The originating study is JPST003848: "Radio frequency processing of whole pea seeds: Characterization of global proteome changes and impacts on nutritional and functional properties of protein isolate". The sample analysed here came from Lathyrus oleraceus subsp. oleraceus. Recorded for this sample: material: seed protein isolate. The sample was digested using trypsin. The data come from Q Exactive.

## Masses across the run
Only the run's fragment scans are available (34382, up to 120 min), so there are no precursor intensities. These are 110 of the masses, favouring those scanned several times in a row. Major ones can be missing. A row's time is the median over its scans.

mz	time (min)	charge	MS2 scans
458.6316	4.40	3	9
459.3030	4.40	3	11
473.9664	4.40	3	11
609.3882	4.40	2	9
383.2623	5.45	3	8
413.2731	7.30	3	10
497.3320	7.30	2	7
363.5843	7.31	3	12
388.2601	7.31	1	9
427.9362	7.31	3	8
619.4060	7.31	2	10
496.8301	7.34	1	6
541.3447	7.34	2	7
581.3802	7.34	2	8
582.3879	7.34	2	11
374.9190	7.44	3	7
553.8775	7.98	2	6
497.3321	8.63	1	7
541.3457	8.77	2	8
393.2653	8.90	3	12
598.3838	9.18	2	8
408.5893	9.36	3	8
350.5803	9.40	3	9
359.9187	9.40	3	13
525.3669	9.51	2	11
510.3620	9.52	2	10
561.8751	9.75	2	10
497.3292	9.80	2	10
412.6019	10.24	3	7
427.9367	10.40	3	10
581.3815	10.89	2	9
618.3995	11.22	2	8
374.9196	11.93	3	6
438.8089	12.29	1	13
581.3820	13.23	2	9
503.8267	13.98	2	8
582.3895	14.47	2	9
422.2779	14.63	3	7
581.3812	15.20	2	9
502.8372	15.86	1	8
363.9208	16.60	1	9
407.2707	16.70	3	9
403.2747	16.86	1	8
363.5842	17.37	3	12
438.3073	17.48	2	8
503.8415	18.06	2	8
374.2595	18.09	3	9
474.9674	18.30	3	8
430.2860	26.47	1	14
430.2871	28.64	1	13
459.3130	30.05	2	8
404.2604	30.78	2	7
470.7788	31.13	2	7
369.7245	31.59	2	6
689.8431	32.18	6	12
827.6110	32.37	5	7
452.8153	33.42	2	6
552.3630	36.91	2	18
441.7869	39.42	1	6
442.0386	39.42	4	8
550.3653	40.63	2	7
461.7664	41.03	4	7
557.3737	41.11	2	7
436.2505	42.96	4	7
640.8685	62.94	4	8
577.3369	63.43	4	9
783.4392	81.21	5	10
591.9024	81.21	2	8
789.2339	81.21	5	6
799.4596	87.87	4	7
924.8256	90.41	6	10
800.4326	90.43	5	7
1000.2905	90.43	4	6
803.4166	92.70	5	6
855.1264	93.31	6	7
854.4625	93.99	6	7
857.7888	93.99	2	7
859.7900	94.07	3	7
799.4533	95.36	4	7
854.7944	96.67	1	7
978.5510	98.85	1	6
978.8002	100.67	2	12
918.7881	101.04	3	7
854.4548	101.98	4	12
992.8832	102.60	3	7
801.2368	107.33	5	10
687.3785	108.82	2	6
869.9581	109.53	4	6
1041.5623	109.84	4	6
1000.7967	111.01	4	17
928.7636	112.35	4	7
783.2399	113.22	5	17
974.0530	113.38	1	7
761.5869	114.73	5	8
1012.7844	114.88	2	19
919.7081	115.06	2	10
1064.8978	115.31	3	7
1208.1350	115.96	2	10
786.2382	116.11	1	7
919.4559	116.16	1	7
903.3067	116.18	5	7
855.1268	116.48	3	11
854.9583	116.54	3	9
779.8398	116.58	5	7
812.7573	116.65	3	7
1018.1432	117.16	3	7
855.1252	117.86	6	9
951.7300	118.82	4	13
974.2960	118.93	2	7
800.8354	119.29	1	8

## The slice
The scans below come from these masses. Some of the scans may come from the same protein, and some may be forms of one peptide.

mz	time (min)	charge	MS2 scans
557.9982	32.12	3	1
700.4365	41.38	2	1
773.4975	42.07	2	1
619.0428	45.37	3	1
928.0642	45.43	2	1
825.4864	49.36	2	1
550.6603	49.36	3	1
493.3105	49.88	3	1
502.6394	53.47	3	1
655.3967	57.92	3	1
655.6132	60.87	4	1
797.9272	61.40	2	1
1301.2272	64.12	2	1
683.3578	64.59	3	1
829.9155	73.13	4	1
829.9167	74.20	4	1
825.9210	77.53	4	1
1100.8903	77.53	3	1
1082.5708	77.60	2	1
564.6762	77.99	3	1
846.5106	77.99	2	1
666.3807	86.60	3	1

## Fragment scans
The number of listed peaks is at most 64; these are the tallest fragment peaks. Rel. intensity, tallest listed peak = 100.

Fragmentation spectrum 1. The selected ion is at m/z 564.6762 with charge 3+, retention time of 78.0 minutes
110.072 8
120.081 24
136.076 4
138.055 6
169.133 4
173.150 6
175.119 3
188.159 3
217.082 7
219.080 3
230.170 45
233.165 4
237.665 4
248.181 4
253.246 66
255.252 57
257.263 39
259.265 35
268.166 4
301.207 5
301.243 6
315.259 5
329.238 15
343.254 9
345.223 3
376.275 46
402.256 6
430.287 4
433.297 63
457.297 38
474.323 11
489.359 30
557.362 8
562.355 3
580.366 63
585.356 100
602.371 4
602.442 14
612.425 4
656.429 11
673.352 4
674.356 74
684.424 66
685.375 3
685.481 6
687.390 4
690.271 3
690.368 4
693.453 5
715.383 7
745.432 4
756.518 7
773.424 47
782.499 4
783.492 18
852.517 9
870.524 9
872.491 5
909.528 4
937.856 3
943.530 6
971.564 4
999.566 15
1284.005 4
Interpreted peaks: {"376.275": "y1", "433.297": "y2", "580.366": "y3", "693.453": "y4", "909.528": "y6", "329.238": "b1", "457.297": "b2", "585.356": "b3", "684.424": "b4", "783.492": "b5", "870.524": "b6", "999.566": "b7", "562.355": "y3-H2O", "852.517": "b6-H2O", "301.243": "a1", "557.362": "a3", "656.429": "a4", "217.082": "int SE", "120.081": "Imm-F", "230.170": "whole tag"}
Peptide call: (+229.16)-VQQVVSEIFGK(+229.16)
Posterior probability: 99%
From: Heat shock 70 kDa protein, mitochondrial (HSP1, P37900)

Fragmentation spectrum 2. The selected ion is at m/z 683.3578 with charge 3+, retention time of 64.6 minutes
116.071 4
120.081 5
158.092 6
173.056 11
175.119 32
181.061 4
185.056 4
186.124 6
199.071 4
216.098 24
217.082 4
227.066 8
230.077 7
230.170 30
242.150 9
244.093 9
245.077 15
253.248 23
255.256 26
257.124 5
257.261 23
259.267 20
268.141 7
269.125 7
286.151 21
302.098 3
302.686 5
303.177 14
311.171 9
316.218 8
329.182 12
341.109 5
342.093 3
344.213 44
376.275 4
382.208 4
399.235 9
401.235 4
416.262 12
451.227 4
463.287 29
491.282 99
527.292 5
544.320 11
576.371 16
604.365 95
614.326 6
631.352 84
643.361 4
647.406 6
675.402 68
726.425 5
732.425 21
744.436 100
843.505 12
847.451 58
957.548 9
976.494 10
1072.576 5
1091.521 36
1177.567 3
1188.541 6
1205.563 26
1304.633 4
Interpreted peaks: {"175.119": "y1", "303.177": "y2", "416.262": "y3", "544.320": "y4", "631.352": "y5", "744.436": "y6", "843.505": "y7", "957.548": "y8", "1072.576": "y9", "344.213": "b1", "491.282": "b2", "604.365": "b3", "675.402": "b4", "732.425": "b5", "847.451": "b6", "976.494": "b7", "1091.521": "b8", "1205.563": "b9", "1304.633": "b10", "158.092": "y1-NH3", "286.151": "y2-NH3", "399.235": "y3-NH3", "527.292": "y4-NH3", "614.326": "y5-NH3", "726.425": "y6-H2O", "1188.541": "b9-NH3", "316.218": "a1", "463.287": "a2", "576.371": "a3", "647.406": "a4", "1177.567": "a9", "173.056": "int GD", "216.098": "int SQ", "217.082": "int DE-CO", "227.066": "int DE-H2O", "230.077": "int DN", "242.150": "int QI", "244.093": "int AGD", "245.077": "int DE", "302.098": "int GDE", "311.171": "int ISQ-H2O", "329.182": "int ISQ", "120.081": "Imm-F", "230.170": "whole tag"}
Peptide call: (+229.16)-NFLAGDEDNVISQIQR
Posterior probability: 99%
From: Vicilin (P13918)

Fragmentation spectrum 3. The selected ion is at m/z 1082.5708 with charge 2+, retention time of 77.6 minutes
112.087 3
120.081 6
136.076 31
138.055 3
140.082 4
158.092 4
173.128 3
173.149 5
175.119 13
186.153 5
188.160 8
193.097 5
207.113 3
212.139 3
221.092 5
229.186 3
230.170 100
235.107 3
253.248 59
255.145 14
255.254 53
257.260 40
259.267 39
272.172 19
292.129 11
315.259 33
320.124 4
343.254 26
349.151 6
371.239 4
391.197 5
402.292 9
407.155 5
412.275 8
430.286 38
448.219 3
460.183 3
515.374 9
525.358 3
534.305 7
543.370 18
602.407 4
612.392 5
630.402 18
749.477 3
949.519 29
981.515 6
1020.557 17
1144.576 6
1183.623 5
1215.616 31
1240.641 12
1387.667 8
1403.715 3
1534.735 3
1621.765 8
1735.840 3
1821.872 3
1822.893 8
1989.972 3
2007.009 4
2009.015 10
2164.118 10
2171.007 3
Interpreted peaks: {"175.119": "y1", "272.172": "y2", "371.239": "y3", "534.305": "y4", "981.515": "y8", "1144.576": "y9", "1215.616": "y10", "1387.667": "y12", "1534.735": "y13", "1621.765": "y14", "1821.872": "y16", "343.254": "b1", "430.286": "b2", "543.370": "b3", "630.402": "b4", "949.519": "b7", "1020.557": "b8", "1183.623": "b9", "1240.641": "b10", "1403.715": "b11", "158.092": "y1-NH3", "255.145": "y2-NH3", "412.275": "b2-H2O", "525.358": "b3-H2O", "612.392": "b4-H2O", "315.259": "a1", "402.292": "a2", "515.374": "a3", "602.407": "a4", "2164.118": "precursor", "193.097": "int YG-CO", "207.113": "int SF-CO", "221.092": "int YG", "235.107": "int SF", "292.129": "int YQ", "320.124": "int FGD", "349.151": "int GYQ", "391.197": "int YQV", "407.155": "int SFGD", "448.219": "int GYQV", "112.087": "Imm-R-NH3", "120.081": "Imm-F", "136.076": "Imm-Y", "230.170": "whole tag"}
Peptide call: (+229.16)-ISLSFGDAYGYQVYVPR
Posterior probability: 99%
From: Uncharacterized protein (KIW84_058306, A0A9D5ANV8)

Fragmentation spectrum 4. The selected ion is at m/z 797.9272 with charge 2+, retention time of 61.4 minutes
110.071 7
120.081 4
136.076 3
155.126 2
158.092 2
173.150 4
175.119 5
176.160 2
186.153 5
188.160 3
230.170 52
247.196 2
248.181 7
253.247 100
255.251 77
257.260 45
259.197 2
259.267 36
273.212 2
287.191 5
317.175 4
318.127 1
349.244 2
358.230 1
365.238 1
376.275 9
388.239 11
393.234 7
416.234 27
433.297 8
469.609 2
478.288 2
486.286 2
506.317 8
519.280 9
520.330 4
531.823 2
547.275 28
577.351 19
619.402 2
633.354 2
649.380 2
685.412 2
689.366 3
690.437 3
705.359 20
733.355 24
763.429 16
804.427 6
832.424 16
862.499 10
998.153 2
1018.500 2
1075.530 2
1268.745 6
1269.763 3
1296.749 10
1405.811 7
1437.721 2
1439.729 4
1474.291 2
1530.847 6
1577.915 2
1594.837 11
Interpreted peaks: {"376.275": "y1", "433.297": "y2", "520.330": "y3", "577.351": "y4", "763.429": "y5", "862.499": "y6", "287.191": "b1", "416.234": "b2", "547.275": "b3", "733.355": "b4", "832.424": "b5", "1018.500": "b6", "1075.530": "b7", "259.197": "a1", "388.239": "a2", "519.280": "a3", "705.359": "a4", "804.427": "a5", "1594.837": "precursor", "230.170": "whole tag"}
Peptide call: (+229.16)-GEMWVWGSGK(+229.16)
Posterior probability: 99%
From: RCC1-like domain-containing protein (KIW84_024599, A0A9D4YM00)

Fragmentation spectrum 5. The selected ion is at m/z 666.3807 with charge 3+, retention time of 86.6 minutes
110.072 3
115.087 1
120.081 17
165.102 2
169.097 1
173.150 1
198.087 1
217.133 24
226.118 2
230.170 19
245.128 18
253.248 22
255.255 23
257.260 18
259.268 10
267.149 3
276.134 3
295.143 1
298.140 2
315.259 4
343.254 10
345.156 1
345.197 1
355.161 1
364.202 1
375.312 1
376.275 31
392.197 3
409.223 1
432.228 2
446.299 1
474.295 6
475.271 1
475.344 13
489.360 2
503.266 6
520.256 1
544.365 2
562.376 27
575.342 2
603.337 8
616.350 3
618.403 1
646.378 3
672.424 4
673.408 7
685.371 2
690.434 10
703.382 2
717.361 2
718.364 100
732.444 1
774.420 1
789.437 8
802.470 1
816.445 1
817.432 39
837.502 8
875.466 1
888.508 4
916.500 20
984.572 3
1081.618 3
Interpreted peaks: {"376.275": "y1", "475.344": "y2", "562.376": "y3", "690.434": "y4", "837.502": "y5", "984.572": "y6", "1081.618": "y7", "343.254": "b1", "474.295": "b2", "603.337": "b3", "718.364": "b4", "817.432": "b5", "916.500": "b6", "544.365": "y3-H2O", "672.424": "y4-H2O", "673.408": "y4-NH3", "315.259": "a1", "446.299": "a2", "575.342": "a3", "789.437": "a5", "888.508": "a6", "217.133": "int PF-CO", "245.128": "int PF", "267.149": "int FF-CO", "276.134": "int FQ", "295.143": "int FF", "392.197": "int PFF", "520.256": "int PFFQ", "120.081": "Imm-F", "230.170": "whole tag"}
Peptide call: (+229.16)-LMEDVVPFFQSVK(+229.16)
Posterior probability: 99%
From: UDP-arabinopyranose mutase (KIW84_033450, A0A9D5B3S8)

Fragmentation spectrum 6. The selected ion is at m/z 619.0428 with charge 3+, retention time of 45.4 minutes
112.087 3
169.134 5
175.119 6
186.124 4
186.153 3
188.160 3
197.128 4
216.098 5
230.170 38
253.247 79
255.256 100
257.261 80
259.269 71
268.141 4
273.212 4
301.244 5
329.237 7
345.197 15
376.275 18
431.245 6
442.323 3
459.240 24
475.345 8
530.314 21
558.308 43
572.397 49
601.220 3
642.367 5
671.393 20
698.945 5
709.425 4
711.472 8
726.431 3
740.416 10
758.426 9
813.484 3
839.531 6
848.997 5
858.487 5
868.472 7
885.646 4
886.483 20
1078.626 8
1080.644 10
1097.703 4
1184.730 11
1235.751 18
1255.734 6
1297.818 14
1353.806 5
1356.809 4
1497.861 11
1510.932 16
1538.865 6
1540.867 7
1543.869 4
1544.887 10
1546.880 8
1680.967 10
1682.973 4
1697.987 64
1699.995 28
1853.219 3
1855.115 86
Interpreted peaks: {"376.275": "y1", "475.345": "y2", "572.397": "y3", "1097.703": "y7", "1184.730": "y8", "1297.818": "y9", "698.945": "y10 2+", "1510.932": "y11", "345.197": "b1", "459.240": "b2", "558.308": "b3", "671.393": "b4", "758.426": "b5", "886.483": "b6", "642.367": "b9 2+", "711.472": "y4-NH3", "839.531": "y5-NH3", "868.472": "b6-H2O", "431.245": "a2", "530.314": "a3", "858.487": "a6", "1855.115": "precursor", "112.087": "Imm-R-NH3", "230.170": "whole tag"}
Peptide call: (+229.16)-DNVISQIQRPVK(+229.16)
Posterior probability: 99%
From: Vicilin (P13918)

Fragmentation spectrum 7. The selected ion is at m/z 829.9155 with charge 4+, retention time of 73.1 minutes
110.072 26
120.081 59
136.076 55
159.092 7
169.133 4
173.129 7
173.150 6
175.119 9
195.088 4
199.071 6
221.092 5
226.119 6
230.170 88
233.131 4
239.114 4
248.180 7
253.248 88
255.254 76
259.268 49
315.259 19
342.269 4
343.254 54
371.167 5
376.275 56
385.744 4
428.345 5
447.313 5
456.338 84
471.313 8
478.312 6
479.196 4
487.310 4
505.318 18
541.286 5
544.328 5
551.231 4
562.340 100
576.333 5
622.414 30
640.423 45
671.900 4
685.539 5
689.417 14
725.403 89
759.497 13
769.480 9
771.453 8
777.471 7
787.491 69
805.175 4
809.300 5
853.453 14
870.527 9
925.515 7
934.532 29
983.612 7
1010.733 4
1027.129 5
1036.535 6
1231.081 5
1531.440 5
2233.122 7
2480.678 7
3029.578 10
Interpreted peaks: {"376.275": "y1", "505.318": "y2", "562.340": "y3", "725.403": "y4", "925.515": "y6", "343.254": "b1", "456.338": "b2", "640.423": "b4", "787.491": "b5", "934.532": "b6", "487.310": "y2-H2O", "544.328": "y3-H2O", "622.414": "b4-H2O", "769.480": "b5-H2O", "870.527": "b6-CH4SO", "983.612": "b7-CH4SO", "1231.081": "b22-H2O 2+", "315.259": "a1", "428.345": "a2", "759.497": "a5", "195.088": "int HG", "221.092": "int YG", "239.114": "int TH", "479.196": "int PSFM(+15.99)", "110.072": "Imm-H", "120.081": "Imm-F", "136.076": "Imm-Y", "230.170": "whole tag"}
Peptide call: (+229.16)-IIPSFM(+15.99)IQGGDFTHGNGMGGESIYGEK(+229.16)
Posterior probability: 90%
From: Peptidyl-prolyl cis-trans isomerase (KIW84_054515, A0A9D4WVJ0)

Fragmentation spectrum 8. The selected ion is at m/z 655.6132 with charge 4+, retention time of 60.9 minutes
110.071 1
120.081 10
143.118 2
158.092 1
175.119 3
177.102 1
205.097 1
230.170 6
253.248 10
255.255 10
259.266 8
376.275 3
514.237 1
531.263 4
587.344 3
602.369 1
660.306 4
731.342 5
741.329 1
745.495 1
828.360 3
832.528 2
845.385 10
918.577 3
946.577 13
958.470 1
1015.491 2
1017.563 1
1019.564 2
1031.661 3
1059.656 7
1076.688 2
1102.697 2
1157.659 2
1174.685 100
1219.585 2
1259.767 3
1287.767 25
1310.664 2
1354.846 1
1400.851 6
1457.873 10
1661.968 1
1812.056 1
Interpreted peaks: {"175.119": "y1", "531.263": "y4", "660.306": "y5", "731.342": "y6", "845.385": "y7", "958.470": "y8", "1015.491": "y9", "1219.585": "y11", "745.495": "b3", "832.528": "b4", "946.577": "b5", "1059.656": "b6", "1174.685": "b7", "1287.767": "b8", "1400.851": "b9", "1457.873": "b10", "1661.968": "b12", "158.092": "y1-NH3", "514.237": "y4-NH3", "828.360": "y7-NH3", "1157.659": "b7-NH3", "918.577": "a5", "1031.661": "a6", "1259.767": "a8", "177.102": "int GF-CO", "205.097": "int GF", "120.081": "Imm-F", "230.170": "whole tag"}
Peptide call: (+229.16)-K(+229.16)ASSNLDLLGFGINAENNQR
Posterior probability: 99%
From: Vicilin (P13918)

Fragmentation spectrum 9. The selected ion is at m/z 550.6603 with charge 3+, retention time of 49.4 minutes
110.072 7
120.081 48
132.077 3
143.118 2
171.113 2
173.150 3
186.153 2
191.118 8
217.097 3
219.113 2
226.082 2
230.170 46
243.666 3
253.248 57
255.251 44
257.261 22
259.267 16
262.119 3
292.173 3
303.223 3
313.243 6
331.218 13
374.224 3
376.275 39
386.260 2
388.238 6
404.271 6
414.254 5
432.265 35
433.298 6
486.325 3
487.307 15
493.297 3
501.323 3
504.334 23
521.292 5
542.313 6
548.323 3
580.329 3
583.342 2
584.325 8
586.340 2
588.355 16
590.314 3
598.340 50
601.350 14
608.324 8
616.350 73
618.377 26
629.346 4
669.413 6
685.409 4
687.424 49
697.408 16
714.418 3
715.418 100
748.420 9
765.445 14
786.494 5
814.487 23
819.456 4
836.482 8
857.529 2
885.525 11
Interpreted peaks: {"376.275": "y1", "504.334": "y2", "618.377": "y3", "765.445": "y4", "836.482": "y5", "331.218": "b1", "432.265": "b2", "616.350": "b4", "715.418": "b5", "814.487": "b6", "885.525": "b7", "486.325": "y2-H2O", "487.307": "y2-NH3", "601.350": "y3-NH3", "748.420": "y4-NH3", "819.456": "y5-NH3", "414.254": "b2-H2O", "598.340": "b4-H2O", "697.408": "b5-H2O", "303.223": "a1", "404.271": "a2", "501.323": "a3", "588.355": "a4", "687.424": "a5", "786.494": "a6", "857.529": "a7", "143.118": "int VA-CO", "171.113": "int VA", "191.118": "int AF-CO", "219.113": "int AF", "262.119": "int FN", "120.081": "Imm-F", "230.170": "whole tag"}
Peptide call: (+229.16)-TTPSVVAFNQK(+229.16)
Posterior probability: 99%
From: Heat shock 70 kDa protein, mitochondrial (HSP1, P37900)

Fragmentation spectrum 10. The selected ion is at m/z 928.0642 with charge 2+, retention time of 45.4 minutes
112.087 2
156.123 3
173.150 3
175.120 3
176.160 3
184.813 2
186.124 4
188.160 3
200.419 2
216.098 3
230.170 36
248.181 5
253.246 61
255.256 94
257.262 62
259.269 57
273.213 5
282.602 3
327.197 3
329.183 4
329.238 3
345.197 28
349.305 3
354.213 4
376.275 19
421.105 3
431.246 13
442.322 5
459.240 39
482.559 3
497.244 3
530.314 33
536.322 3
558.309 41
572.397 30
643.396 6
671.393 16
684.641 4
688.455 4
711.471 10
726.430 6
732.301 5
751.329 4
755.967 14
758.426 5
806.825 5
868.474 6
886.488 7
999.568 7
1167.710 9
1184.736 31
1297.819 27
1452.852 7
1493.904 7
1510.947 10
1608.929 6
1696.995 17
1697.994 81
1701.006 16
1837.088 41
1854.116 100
The same neutral mass as scan 6, in a different charge state and at about the same time. The peaks in common include scan 6's b3, b4, b5, b6, y1, y3, y8 and y9.
Interpreted peaks: {"376.275": "y1", "572.397": "y3", "1184.736": "y8", "1297.819": "y9", "755.967": "y11 2+", "345.197": "b1", "459.240": "b2", "558.309": "b3", "671.393": "b4", "758.426": "b5", "886.488": "b6", "999.568": "b7", "711.471": "y4-NH3", "1167.710": "y8-NH3", "1493.904": "y11-NH3", "868.474": "b6-H2O", "431.246": "a2", "530.314": "a3", "643.396": "a4", "329.183": "int ISQ", "112.087": "Imm-R-NH3", "230.170": "whole tag"}
Peptide call: (+229.16)-DNVISQIQRPVK(+229.16)
Posterior probability: 99%
From: Vicilin (P13918)

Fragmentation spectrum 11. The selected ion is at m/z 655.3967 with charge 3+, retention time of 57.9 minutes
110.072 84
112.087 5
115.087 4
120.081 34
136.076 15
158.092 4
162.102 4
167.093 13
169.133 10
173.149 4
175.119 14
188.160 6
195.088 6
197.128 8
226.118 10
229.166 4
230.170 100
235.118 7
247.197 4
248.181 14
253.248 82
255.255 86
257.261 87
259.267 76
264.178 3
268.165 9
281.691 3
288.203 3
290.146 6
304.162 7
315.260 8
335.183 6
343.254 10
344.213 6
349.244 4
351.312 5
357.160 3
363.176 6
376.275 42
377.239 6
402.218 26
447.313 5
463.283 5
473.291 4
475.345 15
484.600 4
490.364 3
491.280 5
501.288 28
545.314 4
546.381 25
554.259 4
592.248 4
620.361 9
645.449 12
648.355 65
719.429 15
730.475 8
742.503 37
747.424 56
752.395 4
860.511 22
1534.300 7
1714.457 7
Interpreted peaks: {"376.275": "y1", "475.345": "y2", "546.381": "y3", "645.449": "y4", "742.503": "y5", "402.218": "b2", "501.288": "b3", "648.355": "b4", "747.424": "b5", "860.511": "b6", "473.291": "a3", "620.361": "a4", "719.429": "a5", "226.118": "int PAG", "268.165": "int PVA", "363.176": "int PAGH", "110.072": "Imm-H", "120.081": "Imm-F", "230.170": "whole tag"}
Peptide call: (+229.16)-GDVFVIPAGHPVAVK(+229.16)
Posterior probability: 99%
From: Vicilin (P13918)

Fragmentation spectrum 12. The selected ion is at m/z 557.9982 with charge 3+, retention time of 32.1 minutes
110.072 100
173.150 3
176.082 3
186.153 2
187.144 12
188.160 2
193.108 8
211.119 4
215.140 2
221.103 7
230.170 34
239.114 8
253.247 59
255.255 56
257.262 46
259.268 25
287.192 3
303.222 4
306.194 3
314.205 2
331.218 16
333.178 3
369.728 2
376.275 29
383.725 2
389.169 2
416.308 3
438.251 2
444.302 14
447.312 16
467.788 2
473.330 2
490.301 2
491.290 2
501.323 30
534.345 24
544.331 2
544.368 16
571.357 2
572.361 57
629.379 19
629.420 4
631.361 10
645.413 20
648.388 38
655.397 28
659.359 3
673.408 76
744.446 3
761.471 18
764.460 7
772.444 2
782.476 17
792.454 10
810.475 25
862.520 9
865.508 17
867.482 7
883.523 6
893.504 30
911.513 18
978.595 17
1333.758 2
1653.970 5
Interpreted peaks: {"376.275": "y1", "447.312": "y2", "534.345": "y3", "648.388": "y4", "761.471": "y5", "862.520": "y6", "331.218": "b1", "444.302": "b2", "501.323": "b3", "572.361": "b4", "673.408": "b5", "911.513": "b7", "631.361": "y4-NH3", "744.446": "y5-NH3", "491.290": "y7-H2O 2+", "655.397": "b5-H2O", "792.454": "b6-H2O", "893.504": "b7-H2O", "303.222": "a1", "416.308": "a2", "473.330": "a3", "544.368": "a4", "645.413": "a5", "883.523": "a7", "187.144": "int TI-CO", "211.119": "int TH-CO", "215.140": "int TI", "221.103": "int TH-H2O", "239.114": "int TH", "110.072": "Imm-H", "230.170": "whole tag"}
Peptide call: (+229.16)-TLGATHTINSAK(+229.16)
Posterior probability: 99%
From: Enoyl reductase (ER) domain-containing protein (KIW84_071086, A0A9D4ZVF1)

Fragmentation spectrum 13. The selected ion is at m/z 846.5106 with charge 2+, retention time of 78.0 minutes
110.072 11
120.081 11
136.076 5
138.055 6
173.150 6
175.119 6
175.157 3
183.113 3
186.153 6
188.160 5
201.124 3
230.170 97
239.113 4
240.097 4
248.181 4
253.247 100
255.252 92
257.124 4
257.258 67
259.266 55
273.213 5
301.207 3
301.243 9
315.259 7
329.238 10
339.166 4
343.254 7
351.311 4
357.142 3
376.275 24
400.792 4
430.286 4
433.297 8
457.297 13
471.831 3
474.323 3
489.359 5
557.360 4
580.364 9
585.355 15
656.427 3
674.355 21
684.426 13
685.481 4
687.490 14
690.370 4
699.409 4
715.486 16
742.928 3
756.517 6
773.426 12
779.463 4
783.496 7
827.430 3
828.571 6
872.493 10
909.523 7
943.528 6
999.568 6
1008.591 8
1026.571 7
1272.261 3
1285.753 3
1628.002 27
The same neutral mass as scan 1, at another charge and at about the same time. Recurring here: scan 1's b3, b4, b5, b7, y1, y2, y3 and y6.
Interpreted peaks: {"376.275": "y1", "433.297": "y2", "580.364": "y3", "909.523": "y6", "1008.591": "y7", "329.238": "b1", "457.297": "b2", "585.355": "b3", "684.426": "b4", "783.496": "b5", "999.568": "b7", "301.243": "a1", "557.360": "a3", "656.427": "a4", "120.081": "Imm-F", "230.170": "whole tag"}
Peptide call: (+229.16)-VQQVVSEIFGK(+229.16)
Posterior probability: 99%
From: Heat shock 70 kDa protein, mitochondrial (HSP1, P37900)

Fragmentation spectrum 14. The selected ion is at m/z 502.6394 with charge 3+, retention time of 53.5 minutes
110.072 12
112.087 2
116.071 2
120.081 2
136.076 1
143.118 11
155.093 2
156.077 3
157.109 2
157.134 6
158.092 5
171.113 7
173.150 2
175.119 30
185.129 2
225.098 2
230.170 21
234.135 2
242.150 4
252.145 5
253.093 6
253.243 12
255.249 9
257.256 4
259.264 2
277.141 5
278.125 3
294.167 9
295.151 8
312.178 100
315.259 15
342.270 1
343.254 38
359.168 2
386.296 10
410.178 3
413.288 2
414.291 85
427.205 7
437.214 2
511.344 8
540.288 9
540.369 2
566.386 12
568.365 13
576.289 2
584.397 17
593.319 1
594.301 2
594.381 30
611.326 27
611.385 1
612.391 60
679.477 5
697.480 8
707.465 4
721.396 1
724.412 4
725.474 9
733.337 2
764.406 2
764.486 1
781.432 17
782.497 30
Interpreted peaks: {"175.119": "y1", "312.178": "y2", "427.205": "y3", "540.288": "y4", "611.326": "y5", "724.412": "y6", "781.432": "y7", "343.254": "b1", "414.291": "b2", "511.344": "b3", "612.391": "b4", "725.474": "b5", "782.497": "b6", "157.109": "y1-H2O", "158.092": "y1-NH3", "294.167": "y2-H2O", "295.151": "y2-NH3", "410.178": "y3-NH3", "593.319": "y5-H2O", "594.301": "y5-NH3", "764.406": "y7-NH3", "594.381": "b4-H2O", "707.465": "b5-H2O", "764.486": "b6-H2O", "315.259": "a1", "386.296": "a2", "584.397": "a4", "697.480": "a5", "143.118": "int IG-CO", "157.134": "int IA-CO", "171.113": "int IG", "185.129": "int IA", "225.098": "int DH-CO", "242.150": "int GIA", "253.093": "int DH", "437.214": "int AIDH", "110.072": "Imm-H", "112.087": "Imm-R-NH3", "230.170": "whole tag"}
Peptide call: (+229.16)-LAPTIGIAIDHR
Posterior probability: 99%
From: 60S ribosomal protein L13 (KIW84_060211, A0A9D4VZG3)

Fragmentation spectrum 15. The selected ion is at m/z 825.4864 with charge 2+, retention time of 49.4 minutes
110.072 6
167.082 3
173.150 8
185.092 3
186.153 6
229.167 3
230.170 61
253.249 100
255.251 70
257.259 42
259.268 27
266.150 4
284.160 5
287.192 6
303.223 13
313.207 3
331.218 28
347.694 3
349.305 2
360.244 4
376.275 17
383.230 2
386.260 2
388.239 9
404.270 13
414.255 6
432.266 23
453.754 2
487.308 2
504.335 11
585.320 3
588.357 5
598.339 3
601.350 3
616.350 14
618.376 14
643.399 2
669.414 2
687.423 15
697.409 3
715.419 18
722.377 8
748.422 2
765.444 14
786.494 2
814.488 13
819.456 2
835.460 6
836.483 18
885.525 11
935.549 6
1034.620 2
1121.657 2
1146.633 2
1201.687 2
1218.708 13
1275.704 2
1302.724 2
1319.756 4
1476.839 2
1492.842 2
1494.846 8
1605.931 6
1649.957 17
The same neutral mass as scan 9, at another charge and at about the same time. Shared peaks include that scan's b5, b6, b7, y1, y2, y3, y4 and y5.
Interpreted peaks: {"376.275": "y1", "504.335": "y2", "618.376": "y3", "765.444": "y4", "836.483": "y5", "935.549": "y6", "1034.620": "y7", "1121.657": "y8", "1218.708": "y9", "1319.756": "y10", "331.218": "b1", "432.266": "b2", "616.350": "b4", "715.419": "b5", "814.488": "b6", "885.525": "b7", "1146.633": "b9", "487.308": "y2-NH3", "601.350": "y3-NH3", "748.422": "y4-NH3", "819.456": "y5-NH3", "1201.687": "y9-NH3", "1302.724": "y10-NH3", "414.255": "b2-H2O", "598.339": "b4-H2O", "697.409": "b5-H2O", "303.223": "a1", "404.270": "a2", "588.357": "a4", "687.423": "a5", "786.494": "a6", "1649.957": "precursor", "266.150": "int PSV-H2O", "284.160": "int PSV", "383.230": "int PSVV", "230.170": "whole tag"}
Peptide call: (+229.16)-TTPSVVAFNQK(+229.16)
Posterior probability: 99%
From: Heat shock 70 kDa protein, mitochondrial (HSP1, P37900)

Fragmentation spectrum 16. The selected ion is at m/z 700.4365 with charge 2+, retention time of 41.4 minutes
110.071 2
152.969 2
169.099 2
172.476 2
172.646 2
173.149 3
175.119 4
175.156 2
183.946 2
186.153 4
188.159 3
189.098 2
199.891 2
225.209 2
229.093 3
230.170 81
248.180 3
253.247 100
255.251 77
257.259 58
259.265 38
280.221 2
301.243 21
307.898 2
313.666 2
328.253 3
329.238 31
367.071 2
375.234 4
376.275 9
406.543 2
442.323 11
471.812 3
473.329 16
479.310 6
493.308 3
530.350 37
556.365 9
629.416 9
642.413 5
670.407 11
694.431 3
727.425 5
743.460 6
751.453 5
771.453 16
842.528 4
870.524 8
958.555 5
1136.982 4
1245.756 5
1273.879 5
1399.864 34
Interpreted peaks: {"376.275": "y1", "473.329": "y2", "530.350": "y3", "629.416": "y4", "958.555": "y7", "329.238": "b1", "442.323": "b2", "556.365": "b3", "670.407": "b4", "771.453": "b5", "870.524": "b6", "301.243": "a1", "642.413": "a4", "743.460": "a5", "842.528": "a6", "1399.864": "precursor", "230.170": "whole tag"}
Peptide call: (+229.16)-VINNTVGPK(+229.16)
Posterior probability: 99%
From: GMP synthase [glutamine-hydrolyzing] (KIW84_070879, A0A9D4VIP7)

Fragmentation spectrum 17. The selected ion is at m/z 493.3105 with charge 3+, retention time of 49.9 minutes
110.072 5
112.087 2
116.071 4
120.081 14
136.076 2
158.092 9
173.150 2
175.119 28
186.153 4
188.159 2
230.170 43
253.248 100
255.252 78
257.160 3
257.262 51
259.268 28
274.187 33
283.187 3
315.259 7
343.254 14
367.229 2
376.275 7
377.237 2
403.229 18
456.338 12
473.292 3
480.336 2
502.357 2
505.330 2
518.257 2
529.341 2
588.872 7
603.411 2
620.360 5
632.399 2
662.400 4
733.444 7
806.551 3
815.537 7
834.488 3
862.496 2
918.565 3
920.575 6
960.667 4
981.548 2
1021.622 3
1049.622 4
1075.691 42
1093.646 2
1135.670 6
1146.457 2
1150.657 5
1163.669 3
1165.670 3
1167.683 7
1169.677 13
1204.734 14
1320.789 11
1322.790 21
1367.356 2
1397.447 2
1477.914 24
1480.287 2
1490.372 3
Interpreted peaks: {"175.119": "y1", "274.187": "y2", "403.229": "y3", "518.257": "y4", "1135.670": "y7", "343.254": "b1", "456.338": "b2", "603.411": "b3", "960.667": "b4", "1075.691": "b5", "1204.734": "b6", "158.092": "y1-NH3", "257.160": "y2-NH3", "529.341": "b5-H2O 2+", "315.259": "a1", "1477.914": "precursor", "620.360": "int FK(+229.16)D", "733.444": "int LFK(+229.16)D", "112.087": "Imm-R-NH3", "120.081": "Imm-F", "230.170": "whole tag"}
Peptide call: (+229.16)-LLFK(+229.16)DEVR
Posterior probability: 99%
From: GMP synthase [glutamine-hydrolyzing] (KIW84_070879, A0A9D4VIP7)

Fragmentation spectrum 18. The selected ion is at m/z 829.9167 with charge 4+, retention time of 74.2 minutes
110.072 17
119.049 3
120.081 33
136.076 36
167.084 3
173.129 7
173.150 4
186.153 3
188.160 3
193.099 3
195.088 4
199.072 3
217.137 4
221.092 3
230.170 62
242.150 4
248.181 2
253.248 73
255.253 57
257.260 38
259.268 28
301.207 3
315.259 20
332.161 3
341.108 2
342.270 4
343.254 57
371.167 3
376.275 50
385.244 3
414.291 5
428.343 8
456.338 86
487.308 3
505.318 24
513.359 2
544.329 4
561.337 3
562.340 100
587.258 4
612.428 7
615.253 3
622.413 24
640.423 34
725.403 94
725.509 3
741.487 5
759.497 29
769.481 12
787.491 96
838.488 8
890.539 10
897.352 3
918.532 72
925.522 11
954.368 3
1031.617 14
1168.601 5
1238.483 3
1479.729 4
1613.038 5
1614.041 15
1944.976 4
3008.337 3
The same precursor as scan 7. A modification may sit on another residue here, which would move the fragments between the two sites. Recurring here: that scan's b2, b4, b5, y1, y2, y3, y4 and y6.
Interpreted peaks: {"376.275": "y1", "505.318": "y2", "562.340": "y3", "725.403": "y4", "838.488": "y5", "925.522": "y6", "1168.601": "y9", "343.254": "b1", "456.338": "b2", "640.423": "b4", "787.491": "b5", "918.532": "b6", "1031.617": "b7", "1944.976": "b16", "487.308": "y2-H2O", "544.329": "y3-H2O", "1479.729": "y13-CH4SO", "622.413": "b4-H2O", "769.481": "b5-H2O", "315.259": "a1", "428.343": "a2", "612.428": "a4", "759.497": "a5", "890.539": "a6", "193.099": "int YG-CO", "195.088": "int HG", "221.092": "int YG", "242.150": "int IQ", "332.161": "int PSF", "110.072": "Imm-H", "120.081": "Imm-F", "136.076": "Imm-Y", "230.170": "whole tag"}
Peptide call: (+229.16)-IIPSFMIQGGDFTHGNGM(+15.99)GGESIYGEK(+229.16)
Posterior probability: 99%
From: Peptidyl-prolyl cis-trans isomerase (KIW84_054515, A0A9D4WVJ0)

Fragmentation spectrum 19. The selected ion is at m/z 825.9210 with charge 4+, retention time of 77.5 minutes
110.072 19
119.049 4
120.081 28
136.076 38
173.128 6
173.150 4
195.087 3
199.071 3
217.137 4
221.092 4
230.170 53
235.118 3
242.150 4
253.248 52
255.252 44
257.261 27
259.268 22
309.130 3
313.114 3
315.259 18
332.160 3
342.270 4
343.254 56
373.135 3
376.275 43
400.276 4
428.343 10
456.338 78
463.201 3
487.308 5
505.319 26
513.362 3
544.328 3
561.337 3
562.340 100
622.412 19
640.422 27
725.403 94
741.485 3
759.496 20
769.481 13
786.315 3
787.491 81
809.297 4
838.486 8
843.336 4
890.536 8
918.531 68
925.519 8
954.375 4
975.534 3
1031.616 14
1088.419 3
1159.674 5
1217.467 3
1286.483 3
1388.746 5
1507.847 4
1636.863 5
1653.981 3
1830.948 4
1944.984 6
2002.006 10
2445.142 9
Relative to scan 7, the neutral mass is about 15.98 Da lighter. Shared peaks include that scan's b2, b4, b5, y1, y2, y3, y4 and y6.
Interpreted peaks: {"376.275": "y1", "505.319": "y2", "562.340": "y3", "725.403": "y4", "838.486": "y5", "925.519": "y6", "343.254": "b1", "456.338": "b2", "640.422": "b4", "787.491": "b5", "918.531": "b6", "1031.616": "b7", "1159.674": "b8", "1388.746": "b11", "1636.863": "b13", "1830.948": "b15", "1944.984": "b16", "2002.006": "b17", "487.308": "y2-H2O", "544.328": "y3-H2O", "622.412": "b4-H2O", "769.481": "b5-H2O", "2445.142": "b22-H2O", "315.259": "a1", "428.343": "a2", "759.496": "a5", "890.536": "a6", "195.087": "int HG", "221.092": "int YG", "242.150": "int IQ", "309.130": "int HGN", "332.160": "int PSF", "463.201": "int PSFM", "110.072": "Imm-H", "120.081": "Imm-F", "136.076": "Imm-Y", "230.170": "whole tag"}
Peptide call: (+229.16)-IIPSFMIQGGDFTHGNGMGGESIYGEK(+229.16)
Posterior probability: 99%
From: Peptidyl-prolyl cis-trans isomerase (KIW84_054515, A0A9D4WVJ0)

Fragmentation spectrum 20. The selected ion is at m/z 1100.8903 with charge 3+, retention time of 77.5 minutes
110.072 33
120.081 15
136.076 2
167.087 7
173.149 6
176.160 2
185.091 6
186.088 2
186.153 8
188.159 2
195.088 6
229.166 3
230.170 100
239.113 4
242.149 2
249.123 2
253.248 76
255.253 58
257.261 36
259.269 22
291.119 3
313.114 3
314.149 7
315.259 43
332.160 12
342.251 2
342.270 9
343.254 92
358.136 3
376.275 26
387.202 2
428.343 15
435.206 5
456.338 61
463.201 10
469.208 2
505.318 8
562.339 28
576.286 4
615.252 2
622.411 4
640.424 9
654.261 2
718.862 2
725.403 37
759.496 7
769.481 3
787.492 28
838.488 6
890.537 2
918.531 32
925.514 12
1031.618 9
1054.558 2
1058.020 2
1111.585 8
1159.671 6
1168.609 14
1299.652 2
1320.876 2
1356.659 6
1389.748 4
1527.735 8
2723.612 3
Same neutral mass as scan 19, at another charge and at about the same time. The peaks in common include scan 19's b7, b8, y1, y2, y3, y4, y5 and y6.
Interpreted peaks: {"376.275": "y1", "505.318": "y2", "562.339": "y3", "725.403": "y4", "838.488": "y5", "925.514": "y6", "1054.558": "y7", "1111.585": "y8", "1168.609": "y9", "1299.652": "y10", "1356.659": "y11", "1527.735": "y13", "343.254": "b1", "456.338": "b2", "640.424": "b4", "787.492": "b5", "918.531": "b6", "1031.618": "b7", "1159.671": "b8", "576.286": "y9-NH3 2+", "622.411": "b4-H2O", "769.481": "b5-H2O", "1058.020": "b18-H2O 2+", "315.259": "a1", "428.343": "a2", "759.496": "a5", "890.537": "a6", "185.091": "int PS", "186.088": "int QG", "195.088": "int HG", "239.113": "int TH", "242.149": "int IQ", "249.123": "int FT", "314.149": "int PSF-H2O", "332.160": "int PSF", "358.136": "int QGGD", "463.201": "int PSFM", "110.072": "Imm-H", "120.081": "Imm-F", "136.076": "Imm-Y", "230.170": "whole tag"}
Peptide call: (+229.16)-IIPSFMIQGGDFTHGNGMGGESIYGEK(+229.16)
Posterior probability: 99%
From: Peptidyl-prolyl cis-trans isomerase (KIW84_054515, A0A9D4WVJ0)

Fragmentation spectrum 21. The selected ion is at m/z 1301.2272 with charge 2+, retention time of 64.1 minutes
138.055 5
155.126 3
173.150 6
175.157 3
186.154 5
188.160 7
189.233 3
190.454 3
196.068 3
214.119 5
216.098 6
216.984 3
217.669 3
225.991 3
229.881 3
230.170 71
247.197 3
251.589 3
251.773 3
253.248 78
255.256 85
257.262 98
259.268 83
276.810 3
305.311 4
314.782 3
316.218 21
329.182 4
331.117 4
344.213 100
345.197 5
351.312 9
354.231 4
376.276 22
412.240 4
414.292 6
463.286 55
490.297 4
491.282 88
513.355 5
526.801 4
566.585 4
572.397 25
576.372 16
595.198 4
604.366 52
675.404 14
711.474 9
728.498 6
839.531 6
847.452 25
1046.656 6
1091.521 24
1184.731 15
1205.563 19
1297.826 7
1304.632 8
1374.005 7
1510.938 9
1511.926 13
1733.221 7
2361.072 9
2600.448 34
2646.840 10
Compared with scan 2, this peptide measures about 553.39 Da heavier. Shared peaks include scan 2's b1, b2, b3, b4, b6, b8, b9 and b10. Moved by the same mass: scan 2's y1 to 728.498 (y4 here), y5 to 1184.731 (y8 here), y6 to 1297.826 (y9 here), y8 to 1510.938 (y11 here).
Interpreted peaks: {"376.276": "y1", "572.397": "y3", "728.498": "y4", "1184.731": "y8", "1297.826": "y9", "1510.938": "y11", "344.213": "b1", "491.282": "b2", "604.366": "b3", "675.404": "b4", "847.452": "b6", "1091.521": "b8", "1205.563": "b9", "1304.632": "b10", "711.474": "y4-NH3", "839.531": "y5-NH3", "316.218": "a1", "463.286": "a2", "576.372": "a3", "214.119": "int NV", "216.098": "int SQ", "329.182": "int ISQ", "230.170": "whole tag"}
Peptide call: (+229.16)-NFLAGDEDNVISQIQRPVK(+229.16)
Posterior probability: 99%
From: Vicilin (P13918)

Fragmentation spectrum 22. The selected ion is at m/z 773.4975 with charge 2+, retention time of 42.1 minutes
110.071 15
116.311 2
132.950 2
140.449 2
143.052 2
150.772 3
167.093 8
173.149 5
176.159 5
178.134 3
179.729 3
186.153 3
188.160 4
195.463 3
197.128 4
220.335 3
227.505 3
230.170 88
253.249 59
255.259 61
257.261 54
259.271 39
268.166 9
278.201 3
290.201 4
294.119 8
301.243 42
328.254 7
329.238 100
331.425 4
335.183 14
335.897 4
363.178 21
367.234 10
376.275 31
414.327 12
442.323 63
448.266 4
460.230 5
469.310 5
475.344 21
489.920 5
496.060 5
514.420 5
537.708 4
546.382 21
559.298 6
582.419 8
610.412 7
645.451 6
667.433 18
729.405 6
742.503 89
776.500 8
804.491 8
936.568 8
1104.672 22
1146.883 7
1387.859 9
Compared with scan 11, the neutral mass is about 418.19 Da lighter. Recurring here: scan 11's y1, y2, y3, y4 and y5. Moved by the same mass: scan 11's b5 to 329.238 (b1 here), b6 to 442.323 (b2 here).
Interpreted peaks: {"376.275": "y1", "475.344": "y2", "546.382": "y3", "645.451": "y4", "742.503": "y5", "1104.672": "y9", "329.238": "b1", "442.323": "b2", "610.412": "b4", "667.433": "b5", "804.491": "b6", "301.243": "a1", "414.327": "a2", "582.419": "a4", "776.500": "a6", "197.128": "int PV", "268.166": "int PVA", "363.178": "int PAGH", "367.234": "int PVAV", "460.230": "int PAGHP", "559.298": "int PAGHPV", "110.071": "Imm-H", "230.170": "whole tag"}
Peptide call: (+229.16)-VIPAGHPVAVK(+229.16)
Posterior probability: 99%
From: Vicilin (P13918)

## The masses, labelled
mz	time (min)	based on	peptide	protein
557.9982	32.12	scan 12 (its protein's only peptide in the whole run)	(+229.16)-TLGATHTINSAK(+229.16)	Enoyl reductase (ER) domain-containing protein (A0A9D4ZVF1) (rests on one peptide)
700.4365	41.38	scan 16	(+229.16)-VINNTVGPK(+229.16)	GMP synthase [glutamine-hydrolyzing] (A0A9D4VIP7)
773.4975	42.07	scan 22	(+229.16)-VIPAGHPVAVK(+229.16)	Vicilin (P13918)
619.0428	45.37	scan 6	(+229.16)-DNVISQIQRPVK(+229.16)	Vicilin (P13918)
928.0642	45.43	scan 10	(+229.16)-DNVISQIQRPVK(+229.16)	Vicilin (P13918)
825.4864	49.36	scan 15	(+229.16)-TTPSVVAFNQK(+229.16)	HSP1
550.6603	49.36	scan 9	(+229.16)-TTPSVVAFNQK(+229.16)	HSP1
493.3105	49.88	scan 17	(+229.16)-LLFK(+229.16)DEVR	GMP synthase [glutamine-hydrolyzing] (A0A9D4VIP7)
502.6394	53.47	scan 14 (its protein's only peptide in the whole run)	(+229.16)-LAPTIGIAIDHR	60S ribosomal protein L13 (A0A9D4VZG3) (rests on one peptide)
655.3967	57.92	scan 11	(+229.16)-GDVFVIPAGHPVAVK(+229.16)	Vicilin (P13918)
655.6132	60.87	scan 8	(+229.16)-K(+229.16)ASSNLDLLGFGINAENNQR	Vicilin (P13918)
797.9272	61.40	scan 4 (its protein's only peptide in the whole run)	(+229.16)-GEMWVWGSGK(+229.16)	RCC1-like domain-containing protein (A0A9D4YM00) (rests on one peptide)
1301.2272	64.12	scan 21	(+229.16)-NFLAGDEDNVISQIQRPVK(+229.16)	Vicilin (P13918)
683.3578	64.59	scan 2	(+229.16)-NFLAGDEDNVISQIQR	Vicilin (P13918)
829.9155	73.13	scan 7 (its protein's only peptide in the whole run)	(+229.16)-IIPSFM(+15.99)IQGGDFTHGNGMGGESIYGEK(+229.16)	Peptidyl-prolyl cis-trans isomerase (A0A9D4WVJ0) (rests on one peptide)
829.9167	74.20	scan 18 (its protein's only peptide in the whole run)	(+229.16)-IIPSFMIQGGDFTHGNGM(+15.99)GGESIYGEK(+229.16)	Peptidyl-prolyl cis-trans isomerase (A0A9D4WVJ0) (rests on one peptide)
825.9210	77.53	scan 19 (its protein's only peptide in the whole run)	(+229.16)-IIPSFMIQGGDFTHGNGMGGESIYGEK(+229.16)	Peptidyl-prolyl cis-trans isomerase (A0A9D4WVJ0) (rests on one peptide)
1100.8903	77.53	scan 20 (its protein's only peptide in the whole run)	(+229.16)-IIPSFMIQGGDFTHGNGMGGESIYGEK(+229.16)	Peptidyl-prolyl cis-trans isomerase (A0A9D4WVJ0) (rests on one peptide)
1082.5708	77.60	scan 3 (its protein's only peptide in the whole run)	(+229.16)-ISLSFGDAYGYQVYVPR	Uncharacterized protein (A0A9D5ANV8) (rests on one peptide)
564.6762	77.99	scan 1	(+229.16)-VQQVVSEIFGK(+229.16)	HSP1
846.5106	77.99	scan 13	(+229.16)-VQQVVSEIFGK(+229.16)	HSP1
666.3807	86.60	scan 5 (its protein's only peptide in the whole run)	(+229.16)-LMEDVVPFFQSVK(+229.16)	UDP-arabinopyranose mutase (A0A9D5B3S8) (rests on one peptide)

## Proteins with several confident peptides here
- Scans 1, 9, 13 and 15: 2 peptides of Heat shock 70 kDa protein, mitochondrial (HSP1, P37900). These scans cover residues 85-95 and 393-403 of its 675 residues.
- Scans 2, 6, 8, 10, 11, 21 and 22: 6 peptides of Vicilin (P13918). These scans cover residues 362-414 of its 459 residues.
- Scans 16 and 17: 2 peptides of GMP synthase [glutamine-hydrolyzing] (KIW84_070879, A0A9D4VIP7). These scans cover residues 217-225 and 384-391 of its 736 residues.